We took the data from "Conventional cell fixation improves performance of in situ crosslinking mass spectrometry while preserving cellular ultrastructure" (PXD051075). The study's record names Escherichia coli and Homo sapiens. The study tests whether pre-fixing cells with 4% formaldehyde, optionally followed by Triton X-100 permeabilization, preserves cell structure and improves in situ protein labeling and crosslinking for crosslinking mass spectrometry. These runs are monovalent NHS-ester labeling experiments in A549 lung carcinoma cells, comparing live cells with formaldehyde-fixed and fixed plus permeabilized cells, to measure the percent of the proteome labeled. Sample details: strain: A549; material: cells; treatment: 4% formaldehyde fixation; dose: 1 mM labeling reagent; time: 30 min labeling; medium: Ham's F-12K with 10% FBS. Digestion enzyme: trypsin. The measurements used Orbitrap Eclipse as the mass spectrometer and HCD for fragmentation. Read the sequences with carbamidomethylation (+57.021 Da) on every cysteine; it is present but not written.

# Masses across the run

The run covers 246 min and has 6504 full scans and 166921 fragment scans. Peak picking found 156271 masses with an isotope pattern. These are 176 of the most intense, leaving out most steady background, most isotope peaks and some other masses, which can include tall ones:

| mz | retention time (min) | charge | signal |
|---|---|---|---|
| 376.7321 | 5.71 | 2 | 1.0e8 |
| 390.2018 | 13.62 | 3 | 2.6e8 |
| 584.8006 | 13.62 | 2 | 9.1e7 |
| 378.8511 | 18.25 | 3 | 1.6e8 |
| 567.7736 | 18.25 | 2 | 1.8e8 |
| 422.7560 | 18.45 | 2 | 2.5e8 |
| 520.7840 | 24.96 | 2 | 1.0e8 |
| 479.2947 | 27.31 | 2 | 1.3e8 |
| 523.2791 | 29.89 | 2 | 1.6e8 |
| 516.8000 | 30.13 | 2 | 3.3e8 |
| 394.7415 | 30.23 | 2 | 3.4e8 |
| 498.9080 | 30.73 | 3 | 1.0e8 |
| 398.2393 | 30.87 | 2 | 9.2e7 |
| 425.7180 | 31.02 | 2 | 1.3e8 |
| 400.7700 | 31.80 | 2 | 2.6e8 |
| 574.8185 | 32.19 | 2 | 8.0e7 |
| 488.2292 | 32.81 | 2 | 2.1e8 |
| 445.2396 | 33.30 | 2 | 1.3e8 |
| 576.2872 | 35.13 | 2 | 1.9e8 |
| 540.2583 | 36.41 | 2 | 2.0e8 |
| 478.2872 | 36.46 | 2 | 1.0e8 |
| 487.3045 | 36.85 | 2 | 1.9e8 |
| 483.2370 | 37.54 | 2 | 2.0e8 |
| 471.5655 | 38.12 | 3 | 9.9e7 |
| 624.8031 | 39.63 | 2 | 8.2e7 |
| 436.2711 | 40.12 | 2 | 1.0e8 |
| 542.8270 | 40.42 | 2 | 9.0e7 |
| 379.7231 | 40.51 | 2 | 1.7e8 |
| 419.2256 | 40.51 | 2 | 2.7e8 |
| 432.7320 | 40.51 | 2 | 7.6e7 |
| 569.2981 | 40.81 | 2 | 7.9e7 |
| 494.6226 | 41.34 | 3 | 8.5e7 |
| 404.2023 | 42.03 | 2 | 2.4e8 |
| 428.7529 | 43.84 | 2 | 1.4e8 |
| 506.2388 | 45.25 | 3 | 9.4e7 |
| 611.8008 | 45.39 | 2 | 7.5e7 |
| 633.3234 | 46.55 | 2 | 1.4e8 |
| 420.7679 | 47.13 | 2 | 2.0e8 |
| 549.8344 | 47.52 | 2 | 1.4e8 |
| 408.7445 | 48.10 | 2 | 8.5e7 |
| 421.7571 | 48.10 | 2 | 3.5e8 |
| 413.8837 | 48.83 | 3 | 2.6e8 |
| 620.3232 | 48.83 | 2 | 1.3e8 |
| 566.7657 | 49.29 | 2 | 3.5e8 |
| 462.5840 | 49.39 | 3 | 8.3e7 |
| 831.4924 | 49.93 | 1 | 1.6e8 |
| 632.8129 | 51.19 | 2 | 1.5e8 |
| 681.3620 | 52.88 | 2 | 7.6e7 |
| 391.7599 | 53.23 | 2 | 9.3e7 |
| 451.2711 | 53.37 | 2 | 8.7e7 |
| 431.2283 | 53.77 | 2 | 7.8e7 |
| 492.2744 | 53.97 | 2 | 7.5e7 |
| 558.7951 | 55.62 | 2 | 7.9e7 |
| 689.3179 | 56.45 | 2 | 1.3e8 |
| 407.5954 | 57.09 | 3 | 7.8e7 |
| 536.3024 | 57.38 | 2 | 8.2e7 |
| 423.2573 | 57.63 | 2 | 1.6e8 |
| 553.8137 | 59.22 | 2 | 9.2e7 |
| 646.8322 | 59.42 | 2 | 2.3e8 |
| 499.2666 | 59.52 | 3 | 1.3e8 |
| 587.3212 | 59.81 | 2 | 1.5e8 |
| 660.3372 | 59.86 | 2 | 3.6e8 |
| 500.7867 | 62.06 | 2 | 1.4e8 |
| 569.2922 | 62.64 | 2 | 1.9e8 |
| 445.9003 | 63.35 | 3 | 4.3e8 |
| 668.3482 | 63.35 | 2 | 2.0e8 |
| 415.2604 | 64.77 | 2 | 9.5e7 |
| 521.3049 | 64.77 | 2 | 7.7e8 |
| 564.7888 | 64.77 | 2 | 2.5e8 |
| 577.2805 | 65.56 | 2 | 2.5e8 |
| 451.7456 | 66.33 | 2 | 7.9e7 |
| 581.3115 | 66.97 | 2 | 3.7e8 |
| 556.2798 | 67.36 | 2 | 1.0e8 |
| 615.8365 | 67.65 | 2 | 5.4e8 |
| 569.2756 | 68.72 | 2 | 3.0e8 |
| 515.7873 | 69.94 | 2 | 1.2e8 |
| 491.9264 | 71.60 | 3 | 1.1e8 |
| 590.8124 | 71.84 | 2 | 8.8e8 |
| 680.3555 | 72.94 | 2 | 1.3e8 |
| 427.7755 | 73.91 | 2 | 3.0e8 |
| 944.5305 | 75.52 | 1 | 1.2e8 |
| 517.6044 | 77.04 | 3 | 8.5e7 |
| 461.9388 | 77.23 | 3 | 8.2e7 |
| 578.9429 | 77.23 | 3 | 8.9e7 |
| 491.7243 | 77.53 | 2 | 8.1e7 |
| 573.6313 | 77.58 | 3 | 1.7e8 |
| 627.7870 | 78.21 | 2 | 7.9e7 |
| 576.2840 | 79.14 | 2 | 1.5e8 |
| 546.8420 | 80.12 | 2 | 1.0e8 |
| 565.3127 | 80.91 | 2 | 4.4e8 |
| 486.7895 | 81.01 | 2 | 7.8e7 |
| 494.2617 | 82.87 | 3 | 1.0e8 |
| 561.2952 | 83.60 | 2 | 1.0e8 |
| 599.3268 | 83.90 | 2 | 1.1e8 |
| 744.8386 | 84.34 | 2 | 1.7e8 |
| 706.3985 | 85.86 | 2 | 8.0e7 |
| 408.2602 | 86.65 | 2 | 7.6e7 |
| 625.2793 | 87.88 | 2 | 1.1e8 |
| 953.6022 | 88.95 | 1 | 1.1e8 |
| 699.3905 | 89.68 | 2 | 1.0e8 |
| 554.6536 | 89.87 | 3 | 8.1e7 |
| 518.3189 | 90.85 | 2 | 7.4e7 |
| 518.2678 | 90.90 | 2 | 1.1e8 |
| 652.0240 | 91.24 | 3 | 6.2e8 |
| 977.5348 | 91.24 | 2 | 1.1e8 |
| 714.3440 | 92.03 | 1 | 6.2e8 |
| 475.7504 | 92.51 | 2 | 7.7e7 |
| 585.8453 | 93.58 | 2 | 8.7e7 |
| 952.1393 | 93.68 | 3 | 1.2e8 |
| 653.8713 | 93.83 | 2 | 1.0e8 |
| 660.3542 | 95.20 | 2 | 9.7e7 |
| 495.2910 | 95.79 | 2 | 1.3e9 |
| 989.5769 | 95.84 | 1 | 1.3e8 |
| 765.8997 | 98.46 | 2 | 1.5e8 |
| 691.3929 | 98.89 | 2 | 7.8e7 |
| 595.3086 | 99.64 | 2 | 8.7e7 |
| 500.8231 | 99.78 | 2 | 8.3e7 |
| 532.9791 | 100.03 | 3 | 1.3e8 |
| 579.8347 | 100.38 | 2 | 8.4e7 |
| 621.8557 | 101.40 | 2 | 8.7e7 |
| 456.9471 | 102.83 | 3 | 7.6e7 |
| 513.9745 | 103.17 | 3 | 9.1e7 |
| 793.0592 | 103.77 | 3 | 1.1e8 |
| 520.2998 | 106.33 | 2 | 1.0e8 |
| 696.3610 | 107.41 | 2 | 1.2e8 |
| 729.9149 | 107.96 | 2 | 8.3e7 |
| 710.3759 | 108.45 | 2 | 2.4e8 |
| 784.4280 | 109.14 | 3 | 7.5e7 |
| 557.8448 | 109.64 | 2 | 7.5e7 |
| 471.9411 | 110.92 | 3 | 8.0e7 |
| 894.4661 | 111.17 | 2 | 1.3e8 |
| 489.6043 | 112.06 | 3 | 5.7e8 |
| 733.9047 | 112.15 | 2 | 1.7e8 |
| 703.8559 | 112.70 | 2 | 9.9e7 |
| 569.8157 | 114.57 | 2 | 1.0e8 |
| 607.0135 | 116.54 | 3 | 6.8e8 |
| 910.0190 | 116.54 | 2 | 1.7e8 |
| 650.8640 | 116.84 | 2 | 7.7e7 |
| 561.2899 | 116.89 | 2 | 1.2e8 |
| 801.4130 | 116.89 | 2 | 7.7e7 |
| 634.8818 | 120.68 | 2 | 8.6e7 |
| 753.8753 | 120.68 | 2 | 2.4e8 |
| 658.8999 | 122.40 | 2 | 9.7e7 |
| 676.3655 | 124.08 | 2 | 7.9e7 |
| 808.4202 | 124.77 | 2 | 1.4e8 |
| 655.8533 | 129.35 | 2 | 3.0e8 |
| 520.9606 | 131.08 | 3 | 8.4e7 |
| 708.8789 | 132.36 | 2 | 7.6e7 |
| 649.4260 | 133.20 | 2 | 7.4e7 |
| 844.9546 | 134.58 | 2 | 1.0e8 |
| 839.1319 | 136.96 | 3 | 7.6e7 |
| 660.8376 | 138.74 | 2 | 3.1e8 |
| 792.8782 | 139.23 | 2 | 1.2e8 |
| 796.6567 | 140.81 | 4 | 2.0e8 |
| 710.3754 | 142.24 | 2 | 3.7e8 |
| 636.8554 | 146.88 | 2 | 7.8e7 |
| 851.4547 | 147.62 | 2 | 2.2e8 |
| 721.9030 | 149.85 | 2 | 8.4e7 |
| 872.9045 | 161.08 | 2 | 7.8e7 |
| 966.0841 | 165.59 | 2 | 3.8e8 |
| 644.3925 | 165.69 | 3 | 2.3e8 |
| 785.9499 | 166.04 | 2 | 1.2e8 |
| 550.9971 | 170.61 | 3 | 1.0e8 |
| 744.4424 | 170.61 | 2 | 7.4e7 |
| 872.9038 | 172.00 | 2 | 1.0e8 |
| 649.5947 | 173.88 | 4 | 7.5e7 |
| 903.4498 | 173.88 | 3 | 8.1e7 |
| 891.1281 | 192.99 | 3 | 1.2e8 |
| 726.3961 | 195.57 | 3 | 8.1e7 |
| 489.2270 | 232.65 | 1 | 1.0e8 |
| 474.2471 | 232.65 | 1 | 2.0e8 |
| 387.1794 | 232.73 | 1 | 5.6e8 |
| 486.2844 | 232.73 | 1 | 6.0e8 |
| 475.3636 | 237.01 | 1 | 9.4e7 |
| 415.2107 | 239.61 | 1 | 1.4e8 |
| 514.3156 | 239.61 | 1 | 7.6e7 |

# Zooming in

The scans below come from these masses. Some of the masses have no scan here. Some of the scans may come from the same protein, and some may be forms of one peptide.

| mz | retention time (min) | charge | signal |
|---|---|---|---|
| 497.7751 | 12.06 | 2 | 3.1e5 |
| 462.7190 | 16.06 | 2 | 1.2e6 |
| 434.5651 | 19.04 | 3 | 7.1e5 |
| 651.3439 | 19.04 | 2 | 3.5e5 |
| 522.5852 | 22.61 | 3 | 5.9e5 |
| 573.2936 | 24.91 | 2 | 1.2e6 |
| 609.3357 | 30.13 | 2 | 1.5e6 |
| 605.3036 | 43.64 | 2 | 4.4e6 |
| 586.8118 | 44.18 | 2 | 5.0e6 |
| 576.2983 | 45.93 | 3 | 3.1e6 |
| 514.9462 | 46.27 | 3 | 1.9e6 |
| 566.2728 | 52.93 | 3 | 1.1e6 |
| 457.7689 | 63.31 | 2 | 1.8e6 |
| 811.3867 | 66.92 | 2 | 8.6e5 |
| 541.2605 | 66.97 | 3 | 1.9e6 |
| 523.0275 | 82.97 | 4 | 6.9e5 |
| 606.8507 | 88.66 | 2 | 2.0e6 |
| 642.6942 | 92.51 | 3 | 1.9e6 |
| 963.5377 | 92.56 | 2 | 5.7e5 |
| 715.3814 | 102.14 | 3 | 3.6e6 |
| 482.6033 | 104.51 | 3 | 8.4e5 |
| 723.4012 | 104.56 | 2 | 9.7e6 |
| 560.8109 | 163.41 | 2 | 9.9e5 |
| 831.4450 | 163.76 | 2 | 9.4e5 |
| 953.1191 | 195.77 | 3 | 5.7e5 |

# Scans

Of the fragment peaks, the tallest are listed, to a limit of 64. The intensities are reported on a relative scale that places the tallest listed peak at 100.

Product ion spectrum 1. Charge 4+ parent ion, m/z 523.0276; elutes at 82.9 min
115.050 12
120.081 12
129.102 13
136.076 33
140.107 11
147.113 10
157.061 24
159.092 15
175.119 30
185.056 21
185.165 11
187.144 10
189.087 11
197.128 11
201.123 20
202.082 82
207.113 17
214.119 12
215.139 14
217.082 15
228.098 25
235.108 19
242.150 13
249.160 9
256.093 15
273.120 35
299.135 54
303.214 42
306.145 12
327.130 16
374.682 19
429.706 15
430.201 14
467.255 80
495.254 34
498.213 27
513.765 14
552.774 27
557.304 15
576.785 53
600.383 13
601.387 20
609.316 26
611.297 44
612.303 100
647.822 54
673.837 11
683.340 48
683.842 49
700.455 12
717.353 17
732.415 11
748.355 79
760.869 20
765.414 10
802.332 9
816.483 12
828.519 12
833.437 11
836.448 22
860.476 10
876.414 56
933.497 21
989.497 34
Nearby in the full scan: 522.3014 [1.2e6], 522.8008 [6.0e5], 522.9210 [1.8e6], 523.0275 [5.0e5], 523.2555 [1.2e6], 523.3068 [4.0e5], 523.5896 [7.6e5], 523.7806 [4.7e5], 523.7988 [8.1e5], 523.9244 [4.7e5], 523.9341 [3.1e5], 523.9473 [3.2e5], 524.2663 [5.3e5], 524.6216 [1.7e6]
Annotated peaks:
mz,ion
175.119,y_1
303.214,y_2
552.774,y_9++
609.316,y_10++
673.837,y_11++
717.353,y_12++
760.869,y_13++
242.150,b_2
Top hit: QLLTLSSELSQARDEN[+0.9840]KR
Certainty: highly likely
Next best: n/a

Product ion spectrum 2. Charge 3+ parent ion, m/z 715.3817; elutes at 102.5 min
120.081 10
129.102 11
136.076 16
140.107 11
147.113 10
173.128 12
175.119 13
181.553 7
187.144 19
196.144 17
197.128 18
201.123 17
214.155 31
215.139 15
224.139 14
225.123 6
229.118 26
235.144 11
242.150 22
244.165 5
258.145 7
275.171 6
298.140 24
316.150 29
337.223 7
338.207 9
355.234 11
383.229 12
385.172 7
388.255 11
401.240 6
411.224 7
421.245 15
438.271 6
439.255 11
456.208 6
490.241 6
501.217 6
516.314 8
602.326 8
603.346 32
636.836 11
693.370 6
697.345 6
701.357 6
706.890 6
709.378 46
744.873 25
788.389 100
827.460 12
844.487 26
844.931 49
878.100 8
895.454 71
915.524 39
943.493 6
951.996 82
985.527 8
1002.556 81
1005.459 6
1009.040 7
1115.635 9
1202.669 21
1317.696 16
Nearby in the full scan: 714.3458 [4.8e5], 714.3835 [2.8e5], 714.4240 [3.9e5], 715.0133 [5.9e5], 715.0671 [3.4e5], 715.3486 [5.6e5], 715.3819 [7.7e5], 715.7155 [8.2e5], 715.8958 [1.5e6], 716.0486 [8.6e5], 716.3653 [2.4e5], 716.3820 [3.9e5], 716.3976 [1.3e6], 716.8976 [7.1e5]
Compared with scan 1, this peptide measures about 55.04 Da heavier. Shared peaks include that scan's b_2 and y_1. Shifted by that mass, divided by the ion's charge: scan 1's y_10++ to 636.836, y_11++ to 701.357, y_12++ to 744.873, y_13++ to 788.389.
Annotated peaks:
mz,ion
175.119,y_1
602.326,y_4
636.836,y_10++
701.357,y_11++
744.873,y_12++
788.389,y_13++
844.931,y_14++
895.454,y_15++
951.996,y_16++
242.150,b_2
355.234,b_3
224.139,b_2-H2O
225.123,b_2-NH3
337.223,b_3-H2O
338.207,b_3-NH3
438.271,b_4-H2O
439.255,b_4-NH3
214.155,a_2
709.378,precursor-H2O+++
173.128,internal LS-CO
187.144,internal LT-CO
197.128,internal LT-H2O
201.123,internal LS
215.139,internal LT
Top hit: QLLTLSSELSQARDENK[+56.0262]R
Certainty: highly likely
Next best: n/a

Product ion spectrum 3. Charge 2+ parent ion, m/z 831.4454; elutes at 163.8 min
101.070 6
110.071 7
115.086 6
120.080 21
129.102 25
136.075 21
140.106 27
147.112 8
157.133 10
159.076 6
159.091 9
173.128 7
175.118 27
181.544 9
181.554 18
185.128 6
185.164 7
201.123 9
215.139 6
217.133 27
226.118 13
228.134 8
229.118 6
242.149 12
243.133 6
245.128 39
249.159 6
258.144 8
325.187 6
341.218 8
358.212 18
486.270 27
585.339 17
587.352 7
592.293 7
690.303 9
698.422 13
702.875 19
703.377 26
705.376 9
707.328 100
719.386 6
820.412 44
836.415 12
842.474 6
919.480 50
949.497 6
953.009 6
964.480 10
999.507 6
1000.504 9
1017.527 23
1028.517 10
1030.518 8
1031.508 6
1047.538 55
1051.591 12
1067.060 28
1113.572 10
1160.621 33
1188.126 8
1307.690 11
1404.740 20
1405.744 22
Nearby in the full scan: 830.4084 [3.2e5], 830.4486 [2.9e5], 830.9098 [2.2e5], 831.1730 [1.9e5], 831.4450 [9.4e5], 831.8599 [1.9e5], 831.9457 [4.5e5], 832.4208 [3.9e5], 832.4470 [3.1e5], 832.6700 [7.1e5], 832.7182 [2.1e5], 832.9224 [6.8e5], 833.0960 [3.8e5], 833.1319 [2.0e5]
Annotated peaks:
mz,ion
175.118,y_1
707.328,y_5
820.412,y_6
919.480,y_7
1047.538,y_8
1160.621,y_9
1307.690,y_10
1404.740,y_11
702.875,y_11++
159.076,b_2
258.144,b_3
842.474,b_8
690.303,y_5-NH3
1030.518,y_8-NH3
217.133,internal PF-CO
228.134,internal QV
242.149,internal LQ
245.128,internal PF
341.218,internal LQV
358.212,internal PFL
486.270,internal PFLQ
585.339,internal PFLQV
698.422,internal PFLQVI
101.070,immonium Q
120.080,immonium F
703.377,y_11++ isotope
1405.744,y_11 isotope
Top hit: TGVPFLQVIPCFQR
Certainty: almost certain
Next best: n/a

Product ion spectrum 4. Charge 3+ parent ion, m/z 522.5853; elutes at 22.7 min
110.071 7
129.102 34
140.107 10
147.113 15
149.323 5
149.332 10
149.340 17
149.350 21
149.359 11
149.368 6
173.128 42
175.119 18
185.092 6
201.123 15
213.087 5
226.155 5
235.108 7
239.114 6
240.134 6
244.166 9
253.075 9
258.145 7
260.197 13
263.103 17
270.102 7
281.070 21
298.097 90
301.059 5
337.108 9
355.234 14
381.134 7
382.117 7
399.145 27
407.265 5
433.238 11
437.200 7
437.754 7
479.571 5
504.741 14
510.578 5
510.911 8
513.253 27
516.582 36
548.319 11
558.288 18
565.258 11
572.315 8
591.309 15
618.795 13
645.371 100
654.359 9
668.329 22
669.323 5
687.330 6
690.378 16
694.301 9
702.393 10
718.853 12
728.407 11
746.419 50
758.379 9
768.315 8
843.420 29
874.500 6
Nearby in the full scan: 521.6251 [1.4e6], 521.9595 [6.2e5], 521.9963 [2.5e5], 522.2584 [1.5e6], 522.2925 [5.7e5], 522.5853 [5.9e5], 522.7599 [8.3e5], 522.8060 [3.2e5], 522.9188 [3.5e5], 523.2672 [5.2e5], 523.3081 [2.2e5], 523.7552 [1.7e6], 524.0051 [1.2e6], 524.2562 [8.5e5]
Annotated peaks:
mz,ion
175.119,y_1
437.200,y_3
565.258,y_4
694.301,y_5
618.795,y_9++
668.329,y_10++
718.853,y_11++
479.571,y_11+++
213.087,b_2-H2O
516.582,precursor-H2O+++
Top hit: ETVEREKEQMMR
Certainty: highly likely
Next best: n/a
Looks chimeric with: CHTPPLYR/2 at m/z 522.26, with b_2 298.097, b_3 399.145, y_4 548.319, y_5 645.371, y_6 746.419

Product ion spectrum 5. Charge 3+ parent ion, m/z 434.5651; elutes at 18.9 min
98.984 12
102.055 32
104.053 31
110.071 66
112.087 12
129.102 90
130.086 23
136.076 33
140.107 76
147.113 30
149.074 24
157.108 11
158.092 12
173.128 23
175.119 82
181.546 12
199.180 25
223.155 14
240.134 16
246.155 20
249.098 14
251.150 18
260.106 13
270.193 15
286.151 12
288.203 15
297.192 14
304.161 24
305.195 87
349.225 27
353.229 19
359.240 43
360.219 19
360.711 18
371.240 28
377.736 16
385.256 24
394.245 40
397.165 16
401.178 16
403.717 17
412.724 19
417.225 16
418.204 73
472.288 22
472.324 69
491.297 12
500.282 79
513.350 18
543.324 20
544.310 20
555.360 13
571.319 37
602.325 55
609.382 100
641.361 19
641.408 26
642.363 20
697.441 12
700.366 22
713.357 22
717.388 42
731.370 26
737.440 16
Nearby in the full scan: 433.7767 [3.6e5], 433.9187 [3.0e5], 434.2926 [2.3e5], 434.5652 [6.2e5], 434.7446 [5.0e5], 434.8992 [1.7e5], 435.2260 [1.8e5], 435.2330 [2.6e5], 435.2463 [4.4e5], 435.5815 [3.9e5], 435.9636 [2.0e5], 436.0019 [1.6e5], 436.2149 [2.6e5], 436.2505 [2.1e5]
Annotated peaks:
mz,ion
175.119,y_1
304.161,y_2
418.204,y_3
602.325,y_4
731.370,y_5
270.193,b_2
371.240,b_3
500.282,b_4
571.319,b_5
700.366,b_6
157.108,y_1-H2O
158.092,y_1-NH3
286.151,y_2-H2O
401.178,y_3-NH3
713.357,y_5-H2O
353.229,b_3-H2O
472.288,a_4
543.324,a_5
102.055,immonium E
112.087,immonium R-NH3
Top hit: RITEAEK[+56.0262]NER
Certainty: highly likely
Next best: n/a

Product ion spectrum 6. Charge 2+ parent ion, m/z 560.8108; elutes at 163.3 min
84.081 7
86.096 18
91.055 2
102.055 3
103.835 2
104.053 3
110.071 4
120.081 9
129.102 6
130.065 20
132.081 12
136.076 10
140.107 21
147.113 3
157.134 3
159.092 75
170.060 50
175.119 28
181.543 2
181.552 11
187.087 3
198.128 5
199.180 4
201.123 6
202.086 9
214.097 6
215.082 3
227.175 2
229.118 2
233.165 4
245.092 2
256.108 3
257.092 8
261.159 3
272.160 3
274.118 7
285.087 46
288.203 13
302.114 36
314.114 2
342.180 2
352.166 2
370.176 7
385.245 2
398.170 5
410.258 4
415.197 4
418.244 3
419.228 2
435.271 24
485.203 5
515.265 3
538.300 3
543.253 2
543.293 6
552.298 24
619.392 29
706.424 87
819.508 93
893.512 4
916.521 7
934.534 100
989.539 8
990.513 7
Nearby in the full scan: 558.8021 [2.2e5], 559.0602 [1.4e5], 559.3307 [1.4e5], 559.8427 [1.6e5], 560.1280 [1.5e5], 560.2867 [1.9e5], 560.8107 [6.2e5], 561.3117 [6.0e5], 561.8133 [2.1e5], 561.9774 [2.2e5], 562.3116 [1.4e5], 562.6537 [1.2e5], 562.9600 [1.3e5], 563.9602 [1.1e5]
Annotated peaks:
mz,ion
175.119,y_1
288.203,y_2
435.271,y_3
619.392,y_4
706.424,y_5
819.508,y_6
410.258,y_6++
934.534,y_7
302.114,b_2
415.197,b_3
418.244,y_3-NH3
916.521,y_7-H2O
274.118,a_2
552.298,precursor-NH3++
201.123,internal LS
229.118,internal DL
233.165,internal FL-CO
261.159,internal FL
272.160,internal SK[+56.0262]
385.245,internal LSK[+56.0262]
419.228,internal SK[+56.0262]F
86.096,immonium L/I
120.081,immonium F
159.092,immonium W
Top hit: WDLSK[+56.0262]FLR
Certainty: highly likely
Next best: n/a

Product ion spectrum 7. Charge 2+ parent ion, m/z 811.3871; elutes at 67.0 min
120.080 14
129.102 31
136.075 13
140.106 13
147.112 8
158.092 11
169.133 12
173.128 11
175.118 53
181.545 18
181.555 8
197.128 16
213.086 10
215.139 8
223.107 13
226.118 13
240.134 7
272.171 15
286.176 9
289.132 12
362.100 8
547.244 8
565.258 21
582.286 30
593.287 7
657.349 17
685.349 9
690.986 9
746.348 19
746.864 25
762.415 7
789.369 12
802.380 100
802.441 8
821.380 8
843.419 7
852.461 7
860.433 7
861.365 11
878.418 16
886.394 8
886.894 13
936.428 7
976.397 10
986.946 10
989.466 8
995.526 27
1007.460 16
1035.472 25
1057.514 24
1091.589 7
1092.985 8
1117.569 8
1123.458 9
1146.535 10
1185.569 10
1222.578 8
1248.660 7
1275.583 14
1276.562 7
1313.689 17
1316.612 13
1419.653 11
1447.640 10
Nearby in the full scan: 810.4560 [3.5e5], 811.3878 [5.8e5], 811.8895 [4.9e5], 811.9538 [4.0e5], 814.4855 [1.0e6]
Compared with scan 4, the neutral mass is about 56.03 Da heavier. Recurring here: scan 4's y_1 and y_4. Shifted by that mass, divided by the ion's charge: that scan's y_11++ to 746.864.
Annotated peaks:
mz,ion
175.118,y_1
565.258,y_4
878.418,y_6
1007.460,y_7
582.286,y_8++
746.864,y_11++
1057.514,b_8
1185.569,b_9
593.287,b_9++
1316.612,b_10
1447.640,b_11
158.092,y_1-NH3
289.132,y_2-NH3
547.244,y_4-H2O
1146.535,y_8-NH3
1275.583,y_9-NH3
213.086,b_2-H2O
1419.653,a_11
802.380,precursor-H2O++
Top hit: ETVEREK[+56.0262]EQMMR
Certainty: highly likely
Next best: n/a

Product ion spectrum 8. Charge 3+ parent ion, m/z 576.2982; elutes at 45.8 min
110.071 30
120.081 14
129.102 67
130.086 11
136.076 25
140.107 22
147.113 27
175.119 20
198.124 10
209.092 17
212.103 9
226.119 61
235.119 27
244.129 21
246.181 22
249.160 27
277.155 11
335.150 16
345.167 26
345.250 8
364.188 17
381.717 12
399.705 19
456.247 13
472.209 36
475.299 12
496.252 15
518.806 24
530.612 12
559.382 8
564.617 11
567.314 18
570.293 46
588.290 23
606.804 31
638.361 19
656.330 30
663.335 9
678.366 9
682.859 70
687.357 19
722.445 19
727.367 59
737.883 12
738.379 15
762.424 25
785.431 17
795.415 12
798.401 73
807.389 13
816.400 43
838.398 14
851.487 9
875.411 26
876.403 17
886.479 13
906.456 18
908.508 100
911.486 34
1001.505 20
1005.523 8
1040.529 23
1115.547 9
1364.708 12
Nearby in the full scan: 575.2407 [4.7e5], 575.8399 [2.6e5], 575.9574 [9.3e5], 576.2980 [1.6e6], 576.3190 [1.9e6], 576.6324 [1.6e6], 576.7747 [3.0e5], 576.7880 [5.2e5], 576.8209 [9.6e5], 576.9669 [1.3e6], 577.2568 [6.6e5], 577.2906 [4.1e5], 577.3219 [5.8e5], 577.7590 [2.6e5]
Annotated peaks:
mz,ion
175.119,y_1
335.150,y_2
472.209,y_3
656.330,y_4
727.367,y_5
364.188,y_5++
798.401,y_6
399.705,y_6++
911.486,y_7
456.247,y_7++
1040.529,y_8
1364.708,y_12
682.859,y_12++
795.415,y_14++
530.612,y_14+++
235.119,b_2
588.290,b_6
687.357,b_7
816.400,b_8
737.883,y_13-H2O++
738.379,y_13-NH3++
345.167,b_3-H2O
198.124,internal PQ-CO
226.119,internal PQ
567.314,internal PGAVEL
110.071,immonium H
Top hit: HPQPGAVELAAK[+56.0262]HCR
Certainty: highly likely
Next best: n/a

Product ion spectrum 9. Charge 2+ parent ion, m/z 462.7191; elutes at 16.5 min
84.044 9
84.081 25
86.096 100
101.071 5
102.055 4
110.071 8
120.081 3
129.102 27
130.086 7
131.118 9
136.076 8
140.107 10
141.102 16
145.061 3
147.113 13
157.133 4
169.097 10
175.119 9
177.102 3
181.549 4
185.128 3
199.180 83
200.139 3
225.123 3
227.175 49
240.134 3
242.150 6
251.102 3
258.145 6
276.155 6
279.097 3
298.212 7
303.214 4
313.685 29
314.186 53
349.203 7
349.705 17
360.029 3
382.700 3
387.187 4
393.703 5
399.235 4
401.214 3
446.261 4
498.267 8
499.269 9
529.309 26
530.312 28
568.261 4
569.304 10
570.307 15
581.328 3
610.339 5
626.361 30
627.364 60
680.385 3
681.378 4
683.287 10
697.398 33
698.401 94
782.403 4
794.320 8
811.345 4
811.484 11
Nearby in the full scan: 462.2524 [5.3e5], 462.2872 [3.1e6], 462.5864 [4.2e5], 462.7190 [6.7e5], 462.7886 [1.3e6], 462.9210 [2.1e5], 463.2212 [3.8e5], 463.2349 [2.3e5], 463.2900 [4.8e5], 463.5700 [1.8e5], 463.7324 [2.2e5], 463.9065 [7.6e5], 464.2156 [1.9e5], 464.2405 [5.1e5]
Annotated peaks:
mz,ion
147.113,y_1
276.155,y_2
568.261,y_4
683.287,y_5
811.345,y_6
242.150,b_2
129.102,y_1-H2O
130.086,y_1-NH3
258.145,y_2-H2O
387.187,y_3-H2O
794.320,y_6-NH3
225.123,b_2-NH3
84.044,immonium E-H2O
84.081,immonium K-NH3
86.096,immonium L/I
101.071,immonium Q
102.055,immonium E
136.076,immonium Y
Top hit: LQDYEEK
Certainty: almost certain
Next best: n/a

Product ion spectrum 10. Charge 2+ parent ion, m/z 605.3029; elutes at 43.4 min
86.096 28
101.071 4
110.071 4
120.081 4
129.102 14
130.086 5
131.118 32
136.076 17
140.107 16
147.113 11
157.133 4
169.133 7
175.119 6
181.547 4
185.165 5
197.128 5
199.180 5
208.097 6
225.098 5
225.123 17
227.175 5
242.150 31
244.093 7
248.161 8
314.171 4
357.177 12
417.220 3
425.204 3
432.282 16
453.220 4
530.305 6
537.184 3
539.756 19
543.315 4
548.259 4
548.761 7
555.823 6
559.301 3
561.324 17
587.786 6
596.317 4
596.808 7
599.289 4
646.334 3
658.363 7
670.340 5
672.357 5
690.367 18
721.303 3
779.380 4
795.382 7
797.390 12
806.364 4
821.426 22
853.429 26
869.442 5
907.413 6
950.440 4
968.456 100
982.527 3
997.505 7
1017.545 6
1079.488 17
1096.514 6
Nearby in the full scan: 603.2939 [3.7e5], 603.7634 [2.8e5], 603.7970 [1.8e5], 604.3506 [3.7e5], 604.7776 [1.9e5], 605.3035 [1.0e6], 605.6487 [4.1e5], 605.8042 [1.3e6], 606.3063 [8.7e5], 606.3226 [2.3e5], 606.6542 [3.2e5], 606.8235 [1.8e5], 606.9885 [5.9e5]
Relative to scan 9, the neutral mass is about 285.17 Da heavier. Shared peaks include scan 9's b_2 and y_1. Shifted by that mass: that scan's y_2 to 561.324 (y_4 here), y_4 to 853.429 (y_6 here), y_5 to 968.456 (y_7 here), y_6 to 1096.514 (y_8 here).
Annotated peaks:
mz,ion
147.113,y_1
248.161,y_2
432.282,y_3
561.324,y_4
690.367,y_5
853.429,y_6
968.456,y_7
1096.514,y_8
548.761,y_8++
242.150,b_2
357.177,b_3
129.102,y_1-H2O
130.086,y_1-NH3
543.315,y_4-H2O
672.357,y_5-H2O
950.440,y_7-H2O
1079.488,y_8-NH3
539.756,y_8-H2O++
225.123,b_2-NH3
244.093,internal QD
314.171,internal EK[+56.0262]
537.184,internal DYEE
86.096,immonium L/I
101.071,immonium Q
136.076,immonium Y
Top hit: LQDYEEK[+56.0262]TK
Certainty: highly likely
Next best: n/a

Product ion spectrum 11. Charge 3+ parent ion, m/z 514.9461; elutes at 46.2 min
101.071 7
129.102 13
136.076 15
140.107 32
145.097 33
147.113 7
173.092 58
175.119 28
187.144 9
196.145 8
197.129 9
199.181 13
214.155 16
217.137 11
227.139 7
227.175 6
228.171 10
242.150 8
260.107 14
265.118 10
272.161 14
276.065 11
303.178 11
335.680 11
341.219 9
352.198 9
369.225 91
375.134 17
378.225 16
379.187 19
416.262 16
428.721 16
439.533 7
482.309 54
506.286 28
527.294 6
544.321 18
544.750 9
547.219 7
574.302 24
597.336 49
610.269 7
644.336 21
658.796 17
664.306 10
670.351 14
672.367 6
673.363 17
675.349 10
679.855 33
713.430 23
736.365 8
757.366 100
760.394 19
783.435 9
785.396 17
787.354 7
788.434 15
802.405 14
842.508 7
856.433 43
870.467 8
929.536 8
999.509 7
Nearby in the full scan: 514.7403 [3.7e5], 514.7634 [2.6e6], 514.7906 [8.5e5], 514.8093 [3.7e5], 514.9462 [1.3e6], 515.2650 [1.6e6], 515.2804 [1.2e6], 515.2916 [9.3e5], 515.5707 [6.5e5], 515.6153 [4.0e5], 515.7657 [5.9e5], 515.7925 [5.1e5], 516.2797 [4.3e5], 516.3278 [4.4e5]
Annotated peaks:
mz,ion
175.119,y_1
303.178,y_2
416.262,y_3
544.321,y_4
673.363,y_5
760.394,y_6
644.336,y_10++
679.855,y_11++
670.351,b_5
335.680,b_5++
783.435,b_6
870.467,b_7
999.509,b_8
527.294,y_4-NH3
228.171,a_2
101.071,immonium Q
Top hit: K[+56.0262]AERELSEQIQR
Certainty: more likely than not
Next best: [+56.0262]-KAERELSEQIQR - less likely

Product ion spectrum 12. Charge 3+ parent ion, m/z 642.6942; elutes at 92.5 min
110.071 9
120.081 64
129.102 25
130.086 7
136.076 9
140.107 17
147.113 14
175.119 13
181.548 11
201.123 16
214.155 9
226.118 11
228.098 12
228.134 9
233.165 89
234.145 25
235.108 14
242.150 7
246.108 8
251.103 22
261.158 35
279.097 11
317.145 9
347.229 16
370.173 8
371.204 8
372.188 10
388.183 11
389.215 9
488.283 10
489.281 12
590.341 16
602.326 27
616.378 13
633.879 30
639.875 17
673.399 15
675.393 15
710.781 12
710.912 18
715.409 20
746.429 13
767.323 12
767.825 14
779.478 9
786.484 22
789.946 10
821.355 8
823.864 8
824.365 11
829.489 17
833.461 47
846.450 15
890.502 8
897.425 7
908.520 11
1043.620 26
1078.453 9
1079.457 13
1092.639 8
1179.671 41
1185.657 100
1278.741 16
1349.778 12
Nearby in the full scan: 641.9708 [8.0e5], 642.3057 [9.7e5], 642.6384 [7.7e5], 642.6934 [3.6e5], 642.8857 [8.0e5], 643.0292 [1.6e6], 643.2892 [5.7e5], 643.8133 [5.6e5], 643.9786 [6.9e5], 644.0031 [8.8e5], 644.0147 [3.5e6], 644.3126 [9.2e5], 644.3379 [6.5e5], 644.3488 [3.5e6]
Annotated peaks:
mz,ion
147.113,y_1
234.145,y_2
347.229,y_3
779.478,y_7
908.520,y_8
1092.639,y_9
1179.671,y_10
590.341,y_10++
1278.741,y_11
639.875,y_11++
1349.778,y_12
675.393,y_12++
710.912,y_13++
746.429,y_14++
789.946,y_15++
833.461,y_16++
261.158,b_2
129.102,y_1-H2O
130.086,y_1-NH3
233.165,a_2
201.123,internal LS
228.098,internal SSA-H2O
242.150,internal AAV
246.108,internal SSA
317.145,internal SSAA
110.071,immonium H
120.081,immonium F
Top hit: FLSSAAAVSK[+56.0262]EHPVVISK
Certainty: highly likely
Next best: n/a

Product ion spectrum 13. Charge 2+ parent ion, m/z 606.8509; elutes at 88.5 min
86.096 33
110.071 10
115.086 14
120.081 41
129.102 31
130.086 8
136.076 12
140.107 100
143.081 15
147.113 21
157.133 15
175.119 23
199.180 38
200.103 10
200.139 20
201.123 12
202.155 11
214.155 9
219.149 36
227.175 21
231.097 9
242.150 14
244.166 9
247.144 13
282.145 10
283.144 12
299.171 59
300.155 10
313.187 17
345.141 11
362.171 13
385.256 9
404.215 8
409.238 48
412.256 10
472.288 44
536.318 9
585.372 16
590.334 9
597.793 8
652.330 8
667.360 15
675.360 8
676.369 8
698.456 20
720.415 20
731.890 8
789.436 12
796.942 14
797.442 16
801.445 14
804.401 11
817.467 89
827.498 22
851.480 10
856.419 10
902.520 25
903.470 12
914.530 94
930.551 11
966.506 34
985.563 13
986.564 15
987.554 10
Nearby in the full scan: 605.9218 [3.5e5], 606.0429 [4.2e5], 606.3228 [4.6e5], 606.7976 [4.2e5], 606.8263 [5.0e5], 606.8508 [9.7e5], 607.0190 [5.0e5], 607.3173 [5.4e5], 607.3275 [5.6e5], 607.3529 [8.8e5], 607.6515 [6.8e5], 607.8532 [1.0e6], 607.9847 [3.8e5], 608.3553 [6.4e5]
Annotated peaks:
mz,ion
175.119,y_1
472.288,y_4
585.372,y_5
698.456,y_6
827.498,y_7
914.530,y_8
299.171,b_2
282.145,b_2-NH3
86.096,immonium L/I
Top hit: NK[+56.0262]SELLPTVR
Certainty: highly likely
Next best: n/a

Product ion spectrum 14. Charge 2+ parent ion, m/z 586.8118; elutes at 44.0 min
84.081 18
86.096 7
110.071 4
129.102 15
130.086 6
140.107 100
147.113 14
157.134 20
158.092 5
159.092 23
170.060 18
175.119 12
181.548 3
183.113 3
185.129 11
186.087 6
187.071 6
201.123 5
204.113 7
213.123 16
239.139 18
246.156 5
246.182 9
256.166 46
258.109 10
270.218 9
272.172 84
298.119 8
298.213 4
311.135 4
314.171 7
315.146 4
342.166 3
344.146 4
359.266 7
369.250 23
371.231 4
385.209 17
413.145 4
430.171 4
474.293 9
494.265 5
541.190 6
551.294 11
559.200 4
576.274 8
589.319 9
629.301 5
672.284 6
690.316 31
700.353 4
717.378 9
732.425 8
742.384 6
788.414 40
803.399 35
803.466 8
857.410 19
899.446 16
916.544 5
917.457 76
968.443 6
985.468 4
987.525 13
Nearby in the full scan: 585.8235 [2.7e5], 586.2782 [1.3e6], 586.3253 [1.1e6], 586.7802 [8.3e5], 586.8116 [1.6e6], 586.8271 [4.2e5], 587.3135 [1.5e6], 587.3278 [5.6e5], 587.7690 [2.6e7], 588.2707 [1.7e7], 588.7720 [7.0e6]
Annotated peaks:
mz,ion
147.113,y_1
246.182,y_2
359.266,y_3
474.293,y_4
589.319,y_5
717.378,y_6
788.414,y_7
917.457,y_8
551.294,y_9++
256.166,b_2
385.209,b_3
129.102,y_1-H2O
130.086,y_1-NH3
700.353,y_6-NH3
899.446,y_8-H2O
239.139,b_2-NH3
344.146,internal DDL
84.081,immonium K-NH3
86.096,immonium L/I
Top hit: AK[+56.0262]EAQDDLVK
Certainty: highly likely
Next best: n/a

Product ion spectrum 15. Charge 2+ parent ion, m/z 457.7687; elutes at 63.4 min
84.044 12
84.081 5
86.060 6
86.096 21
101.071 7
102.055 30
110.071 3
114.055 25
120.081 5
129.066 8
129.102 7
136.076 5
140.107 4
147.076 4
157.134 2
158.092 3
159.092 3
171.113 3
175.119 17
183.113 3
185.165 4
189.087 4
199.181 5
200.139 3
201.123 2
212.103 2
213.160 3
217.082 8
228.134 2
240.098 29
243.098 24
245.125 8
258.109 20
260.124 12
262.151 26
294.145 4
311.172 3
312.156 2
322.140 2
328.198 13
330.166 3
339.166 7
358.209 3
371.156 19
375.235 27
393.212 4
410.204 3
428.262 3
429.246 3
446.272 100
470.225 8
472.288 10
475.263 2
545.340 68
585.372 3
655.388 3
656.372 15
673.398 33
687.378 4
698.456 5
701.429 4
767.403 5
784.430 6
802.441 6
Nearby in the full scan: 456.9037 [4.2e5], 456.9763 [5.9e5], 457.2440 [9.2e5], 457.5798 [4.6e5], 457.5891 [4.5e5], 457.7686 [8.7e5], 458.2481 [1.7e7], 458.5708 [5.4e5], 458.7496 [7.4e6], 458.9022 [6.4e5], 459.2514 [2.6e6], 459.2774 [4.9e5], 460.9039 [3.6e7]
Compared with scan 13, the neutral mass is about 298.16 Da lighter. Shared peaks include scan 13's y_1, y_4, y_5 and y_6.
Annotated peaks:
mz,ion
175.119,y_1
375.235,y_3
472.288,y_4
585.372,y_5
698.456,y_6
217.082,b_2
330.166,b_3
158.092,y_1-NH3
358.209,y_3-NH3
228.134,y_4-NH3++
312.156,b_3-H2O
189.087,a_2
84.044,immonium E-H2O
86.096,immonium L/I
102.055,immonium E
Top hit: SELLPTVR
Certainty: almost certain
Next best: n/a

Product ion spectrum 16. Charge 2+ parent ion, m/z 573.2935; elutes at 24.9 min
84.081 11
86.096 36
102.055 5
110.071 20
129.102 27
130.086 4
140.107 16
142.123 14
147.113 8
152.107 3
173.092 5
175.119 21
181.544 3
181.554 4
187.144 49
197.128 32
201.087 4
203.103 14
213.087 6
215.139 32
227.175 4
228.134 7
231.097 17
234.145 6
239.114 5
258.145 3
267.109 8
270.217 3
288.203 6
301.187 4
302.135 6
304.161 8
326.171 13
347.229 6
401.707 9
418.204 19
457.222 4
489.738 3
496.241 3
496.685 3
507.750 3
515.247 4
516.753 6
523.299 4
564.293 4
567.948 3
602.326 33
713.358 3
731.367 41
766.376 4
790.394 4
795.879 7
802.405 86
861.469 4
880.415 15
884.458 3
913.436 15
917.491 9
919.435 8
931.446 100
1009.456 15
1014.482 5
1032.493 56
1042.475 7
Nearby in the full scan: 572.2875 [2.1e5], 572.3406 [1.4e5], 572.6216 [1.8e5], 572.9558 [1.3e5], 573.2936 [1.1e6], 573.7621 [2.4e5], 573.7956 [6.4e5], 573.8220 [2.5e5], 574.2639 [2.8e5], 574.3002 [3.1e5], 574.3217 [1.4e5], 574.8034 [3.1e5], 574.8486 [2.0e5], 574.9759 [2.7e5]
Relative to scan 5, the neutral mass is about 156.10 Da lighter. Shared peaks include that scan's y_1, y_2, y_3, y_4 and y_5. Moved by the same mass: that scan's b_3 to 215.139 (b_2 here).
Annotated peaks:
mz,ion
175.119,y_1
304.161,y_2
418.204,y_3
602.326,y_4
731.367,y_5
802.405,y_6
401.707,y_6++
931.446,y_7
1032.493,y_8
516.753,y_8++
215.139,b_2
713.358,y_5-H2O
913.436,y_7-H2O
457.222,y_7-H2O++
1014.482,y_8-H2O
507.750,y_8-H2O++
197.128,b_2-H2O
326.171,b_3-H2O
187.144,a_2
564.293,precursor-H2O++
173.092,internal EA-CO
201.087,internal EA
203.103,internal TE-CO
213.087,internal TE-H2O
231.097,internal TE
302.135,internal TEA
86.096,immonium L/I
102.055,immonium E
Top hit: ITEAEK[+56.0262]NER
Certainty: highly likely
Next best: n/a

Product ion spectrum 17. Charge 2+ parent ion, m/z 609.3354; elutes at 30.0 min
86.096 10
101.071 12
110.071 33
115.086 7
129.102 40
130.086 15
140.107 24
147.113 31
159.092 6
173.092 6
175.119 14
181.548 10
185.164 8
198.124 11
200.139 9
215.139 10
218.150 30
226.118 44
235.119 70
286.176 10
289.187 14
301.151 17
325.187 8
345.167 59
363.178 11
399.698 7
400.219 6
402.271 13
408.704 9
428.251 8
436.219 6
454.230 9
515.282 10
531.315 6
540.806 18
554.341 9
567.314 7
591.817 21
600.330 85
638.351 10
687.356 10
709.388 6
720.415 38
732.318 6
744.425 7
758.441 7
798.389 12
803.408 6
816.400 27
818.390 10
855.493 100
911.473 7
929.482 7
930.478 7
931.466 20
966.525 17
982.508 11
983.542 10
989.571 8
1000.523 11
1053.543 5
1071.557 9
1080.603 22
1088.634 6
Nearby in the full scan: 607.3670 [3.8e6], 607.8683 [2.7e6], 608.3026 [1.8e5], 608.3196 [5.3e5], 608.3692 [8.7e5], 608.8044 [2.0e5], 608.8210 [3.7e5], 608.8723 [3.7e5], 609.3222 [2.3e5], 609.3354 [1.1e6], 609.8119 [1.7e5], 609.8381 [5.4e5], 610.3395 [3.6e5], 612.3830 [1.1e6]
Relative to scan 8, the neutral mass is about 509.22 Da lighter. Recurring here: that scan's b_2, b_7 and b_8. Shifted by that mass: scan 8's y_4 to 147.113 (y_1 here), y_5 to 218.150 (y_2 here), y_6 to 289.187 (y_3 here), y_7 to 402.271 (y_4 here), y_8 to 531.315 (y_5 here).
Annotated peaks:
mz,ion
147.113,y_1
218.150,y_2
289.187,y_3
402.271,y_4
531.315,y_5
758.441,y_8
855.493,y_9
428.251,y_9++
983.542,y_10
1080.603,y_11
540.806,y_11++
235.119,b_2
363.178,b_3
687.356,b_7
816.400,b_8
408.704,b_8++
929.482,b_9
1000.523,b_10
1071.557,b_11
129.102,y_1-H2O
130.086,y_1-NH3
200.139,y_2-H2O
966.525,y_10-NH3
345.167,b_3-H2O
798.389,b_8-H2O
399.698,b_8-H2O++
911.473,b_9-H2O
982.508,b_10-H2O
1053.543,b_11-H2O
600.330,precursor-H2O++
198.124,internal PQ-CO
226.118,internal PQ
325.187,internal PGAV
454.230,internal PGAVE
567.314,internal PGAVEL
86.096,immonium L/I
101.071,immonium Q
110.071,immonium H
930.478,b_9 isotope
Top hit: HPQPGAVELAAK
Certainty: almost certain
Next best: n/a

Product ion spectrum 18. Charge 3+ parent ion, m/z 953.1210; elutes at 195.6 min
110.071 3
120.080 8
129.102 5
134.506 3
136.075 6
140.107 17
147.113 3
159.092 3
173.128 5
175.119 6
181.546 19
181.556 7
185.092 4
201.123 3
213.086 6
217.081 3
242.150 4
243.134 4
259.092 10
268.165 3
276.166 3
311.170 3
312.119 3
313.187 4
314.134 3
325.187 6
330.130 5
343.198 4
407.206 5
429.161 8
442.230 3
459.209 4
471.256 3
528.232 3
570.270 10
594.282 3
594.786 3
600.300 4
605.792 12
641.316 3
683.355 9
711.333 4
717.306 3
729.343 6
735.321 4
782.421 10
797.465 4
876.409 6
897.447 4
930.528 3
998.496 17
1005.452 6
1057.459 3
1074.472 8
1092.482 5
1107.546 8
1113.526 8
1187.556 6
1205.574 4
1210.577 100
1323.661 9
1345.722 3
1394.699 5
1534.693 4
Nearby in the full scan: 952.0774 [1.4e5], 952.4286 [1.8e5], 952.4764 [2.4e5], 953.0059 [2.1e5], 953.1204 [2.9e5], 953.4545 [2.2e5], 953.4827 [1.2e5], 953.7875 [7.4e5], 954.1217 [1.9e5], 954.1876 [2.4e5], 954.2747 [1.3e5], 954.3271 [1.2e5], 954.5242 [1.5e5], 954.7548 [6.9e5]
Annotated peaks:
mz,ion
175.119,y_1
276.166,y_2
407.206,y_3
570.270,y_4
683.355,y_5
782.421,y_6
897.447,y_7
998.496,y_8
1113.526,y_9
1210.577,y_10
605.792,y_10++
1323.661,y_11
1394.699,y_12
343.198,b_3
471.256,b_4
600.300,b_5
729.343,b_6
876.409,b_7
1005.452,b_8
1092.482,b_9
1205.574,b_10
1534.693,b_13
325.187,b_3-H2O
711.333,b_6-H2O
1074.472,b_9-H2O
1187.556,b_10-H2O
594.282,b_10-H2O++
173.128,internal SI-CO
185.092,internal PD-CO
201.123,internal SI
213.086,internal PD
217.081,internal ES
243.134,internal IE
259.092,internal EE
312.119,internal EEA-H2O
313.187,internal K[+56.0262]Q
314.134,internal PDT
330.130,internal EEA
429.161,internal PDTD
442.230,internal K[+56.0262]QE
459.209,internal ESIE
528.232,internal PDTDV
641.316,internal PDTDVL
120.080,immonium F
136.075,immonium Y
594.786,b_10-H2O++ isotope
Top hit: GTK[+56.0262]QEEFESIEEALPDTDVLYMTR
Certainty: highly likely
Next best: n/a

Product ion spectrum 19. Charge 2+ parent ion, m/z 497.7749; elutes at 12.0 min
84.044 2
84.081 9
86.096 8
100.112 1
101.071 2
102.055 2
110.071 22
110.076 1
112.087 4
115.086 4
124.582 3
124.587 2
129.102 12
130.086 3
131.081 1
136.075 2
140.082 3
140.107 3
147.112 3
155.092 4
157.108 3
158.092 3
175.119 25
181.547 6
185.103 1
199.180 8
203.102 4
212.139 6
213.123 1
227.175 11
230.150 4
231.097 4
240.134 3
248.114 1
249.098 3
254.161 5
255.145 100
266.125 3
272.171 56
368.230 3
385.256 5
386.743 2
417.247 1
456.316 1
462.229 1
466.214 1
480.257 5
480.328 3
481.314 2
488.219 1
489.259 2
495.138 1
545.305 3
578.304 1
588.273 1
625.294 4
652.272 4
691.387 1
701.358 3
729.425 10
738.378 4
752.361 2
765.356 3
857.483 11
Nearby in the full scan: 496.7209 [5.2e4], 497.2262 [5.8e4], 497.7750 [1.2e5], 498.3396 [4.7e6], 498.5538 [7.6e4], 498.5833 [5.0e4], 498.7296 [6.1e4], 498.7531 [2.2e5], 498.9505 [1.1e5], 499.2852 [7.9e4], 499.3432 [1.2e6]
Annotated peaks:
mz,ion
175.119,y_1
417.247,y_3
545.305,y_4
729.425,y_5
857.483,y_6
266.125,b_2
578.304,b_4
691.387,b_5
157.108,y_1-H2O
158.092,y_1-NH3
248.114,b_2-H2O
249.098,b_2-NH3
489.259,precursor-NH3++
84.044,immonium E-H2O
86.096,immonium L/I
101.071,immonium Q
102.055,immonium E
110.071,immonium H
112.087,immonium R-NH3
Top hit: HQK[+56.0262]QLER
Certainty: highly likely
Next best: n/a

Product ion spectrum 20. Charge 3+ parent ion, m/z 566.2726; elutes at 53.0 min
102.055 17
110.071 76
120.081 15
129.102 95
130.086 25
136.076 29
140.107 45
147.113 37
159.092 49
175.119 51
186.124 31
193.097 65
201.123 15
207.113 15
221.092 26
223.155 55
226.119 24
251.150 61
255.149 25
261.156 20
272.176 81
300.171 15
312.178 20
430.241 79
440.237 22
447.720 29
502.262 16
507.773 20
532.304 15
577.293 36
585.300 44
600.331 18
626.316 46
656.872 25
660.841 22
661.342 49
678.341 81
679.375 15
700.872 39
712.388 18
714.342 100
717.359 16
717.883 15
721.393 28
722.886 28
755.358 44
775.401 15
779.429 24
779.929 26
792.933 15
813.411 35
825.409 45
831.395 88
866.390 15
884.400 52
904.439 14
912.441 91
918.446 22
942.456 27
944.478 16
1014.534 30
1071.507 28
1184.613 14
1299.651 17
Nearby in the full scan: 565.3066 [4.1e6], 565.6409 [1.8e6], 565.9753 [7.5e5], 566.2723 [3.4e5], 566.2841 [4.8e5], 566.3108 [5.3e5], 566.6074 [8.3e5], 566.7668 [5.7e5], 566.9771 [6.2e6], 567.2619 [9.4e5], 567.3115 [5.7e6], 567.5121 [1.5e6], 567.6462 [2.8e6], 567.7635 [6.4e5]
Annotated peaks:
mz,ion
175.119,y_1
312.178,y_2
440.237,y_3
626.316,y_4
755.358,y_5
884.400,y_6
585.300,b_4
714.342,b_5
813.411,b_6
942.456,b_7
866.390,y_6-H2O
102.055,immonium E
110.071,immonium H
159.092,immonium W
Top hit: RK[+56.0262]EDEVEEWQHR
Certainty: highly likely
Next best: n/a

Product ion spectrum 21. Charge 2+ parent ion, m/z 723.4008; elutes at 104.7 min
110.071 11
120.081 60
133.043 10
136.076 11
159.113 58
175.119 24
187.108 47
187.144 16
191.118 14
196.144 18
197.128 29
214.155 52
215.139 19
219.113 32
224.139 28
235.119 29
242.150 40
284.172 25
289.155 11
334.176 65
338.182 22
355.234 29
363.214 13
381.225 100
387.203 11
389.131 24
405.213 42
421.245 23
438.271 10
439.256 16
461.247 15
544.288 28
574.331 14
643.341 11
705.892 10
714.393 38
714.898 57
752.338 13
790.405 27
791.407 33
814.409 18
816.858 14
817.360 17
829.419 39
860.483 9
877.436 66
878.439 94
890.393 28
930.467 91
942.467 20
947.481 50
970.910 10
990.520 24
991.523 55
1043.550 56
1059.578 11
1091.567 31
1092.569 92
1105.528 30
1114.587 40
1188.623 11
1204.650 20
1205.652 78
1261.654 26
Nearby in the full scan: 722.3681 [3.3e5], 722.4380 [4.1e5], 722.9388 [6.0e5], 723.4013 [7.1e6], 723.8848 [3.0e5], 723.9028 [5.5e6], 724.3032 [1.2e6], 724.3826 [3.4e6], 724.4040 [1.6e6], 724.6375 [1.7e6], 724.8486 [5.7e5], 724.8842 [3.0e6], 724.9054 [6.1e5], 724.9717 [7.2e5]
Against scan 2, the neutral mass is about 698.34 Da lighter. The peaks in common include that scan's b_2, b_3 and y_1.
Annotated peaks:
mz,ion
175.119,y_1
461.247,y_4
574.331,y_5
790.405,y_7
877.436,y_8
990.520,y_9
1091.567,y_10
1204.650,y_11
242.150,b_2
355.234,b_3
224.139,b_2-H2O
438.271,b_4-H2O
439.256,b_4-NH3
214.155,a_2
714.393,precursor-H2O++
714.898,precursor-H2O++ isotope
Top hit: QLLTLSSELSQAR
Certainty: almost certain
Next best: n/a

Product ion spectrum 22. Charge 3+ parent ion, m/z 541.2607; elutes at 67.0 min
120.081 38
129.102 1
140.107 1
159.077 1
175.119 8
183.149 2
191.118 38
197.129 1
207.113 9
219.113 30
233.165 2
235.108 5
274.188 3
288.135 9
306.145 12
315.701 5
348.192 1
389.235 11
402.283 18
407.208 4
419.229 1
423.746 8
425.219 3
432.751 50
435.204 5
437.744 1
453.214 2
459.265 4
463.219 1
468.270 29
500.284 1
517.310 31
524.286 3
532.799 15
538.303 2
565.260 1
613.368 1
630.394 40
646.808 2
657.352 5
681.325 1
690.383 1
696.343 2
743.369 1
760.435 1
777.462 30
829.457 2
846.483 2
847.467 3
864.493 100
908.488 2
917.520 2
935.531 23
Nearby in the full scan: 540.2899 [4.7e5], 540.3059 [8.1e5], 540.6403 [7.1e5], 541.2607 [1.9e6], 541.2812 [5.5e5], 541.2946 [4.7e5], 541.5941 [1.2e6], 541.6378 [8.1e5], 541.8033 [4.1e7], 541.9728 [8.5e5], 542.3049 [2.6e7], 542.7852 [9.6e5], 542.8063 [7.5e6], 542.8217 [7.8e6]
Annotated peaks:
mz,ion
175.119,y_1
565.260,y_4
646.808,y_9++
696.343,y_10++
Top hit: ETVEREK[+56.0262]EQMMR
Certainty: less likely
Next best: n/a

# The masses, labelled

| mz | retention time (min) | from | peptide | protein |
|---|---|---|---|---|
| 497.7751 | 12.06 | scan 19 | HQK[+56.0262]QLER | EZR (or a close relative) |
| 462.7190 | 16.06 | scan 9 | LQDYEEK | EZR |
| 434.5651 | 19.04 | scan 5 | RITEAEK[+56.0262]NER | EZR |
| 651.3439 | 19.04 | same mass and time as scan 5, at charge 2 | RITEAEK[+56.0262]NER | EZR |
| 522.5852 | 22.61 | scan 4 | ETVEREKEQMMR | EZR |
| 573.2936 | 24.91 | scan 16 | ITEAEK[+56.0262]NER | EZR |
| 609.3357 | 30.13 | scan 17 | HPQPGAVELAAK | CAD |
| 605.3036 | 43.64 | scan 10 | LQDYEEK[+56.0262]TK | EZR |
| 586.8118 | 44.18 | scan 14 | AK[+56.0262]EAQDDLVK | EZR |
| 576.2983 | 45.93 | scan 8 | HPQPGAVELAAK[+56.0262]HCR | CAD |
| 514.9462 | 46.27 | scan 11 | K[+56.0262]AERELSEQIQR (site uncertain) | EZR |
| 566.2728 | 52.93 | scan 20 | RK[+56.0262]EDEVEEWQHR | EZR |
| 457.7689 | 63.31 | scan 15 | SELLPTVR | CAD |
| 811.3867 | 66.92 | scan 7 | ETVEREK[+56.0262]EQMMR | EZR |
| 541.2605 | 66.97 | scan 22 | ETVEREK[+56.0262]EQMMR (only a guess) | EZR, if the peptide is right |
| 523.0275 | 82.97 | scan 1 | QLLTLSSELSQARDEN[+0.9840]KR | EZR |
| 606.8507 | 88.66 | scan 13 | NK[+56.0262]SELLPTVR | CAD |
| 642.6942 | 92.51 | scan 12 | FLSSAAAVSK[+56.0262]EHPVVISK | CAD |
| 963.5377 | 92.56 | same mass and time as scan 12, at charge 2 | FLSSAAAVSK[+56.0262]EHPVVISK | CAD |
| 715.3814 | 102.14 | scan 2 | QLLTLSSELSQARDENK[+56.0262]R | EZR |
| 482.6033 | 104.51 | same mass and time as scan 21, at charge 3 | QLLTLSSELSQAR | EZR |
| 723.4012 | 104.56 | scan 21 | QLLTLSSELSQAR | EZR |
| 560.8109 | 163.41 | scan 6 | WDLSK[+56.0262]FLR | CAD |
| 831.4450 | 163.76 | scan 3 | TGVPFLQVIPCFQR | WDR11 |
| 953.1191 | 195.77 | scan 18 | GTK[+56.0262]QEEFESIEEALPDTDVLYMTR | CAD |

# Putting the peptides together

- Scans 1, 2, 4, 5, 7, 9, 10, 11, 14, 16, 19, 20 and 21: 11 peptides of Ezrin (EZR, P15311). These scans cover residues 314-320, 331-342, 351-371, 437-458, 517-526 and 530-547 of its 586 residues. 1 of the peptides could also come from a close relative. Scan 22 may belong here too.
- Scans 6, 8, 12, 13, 15, 17 and 18: 7 peptides of Multifunctional protein CAD (CAD, P27708). These scans cover residues 743-750, 1110-1127, 1324-1333, 2025-2039 and 2123-2146 of its 2225 residues.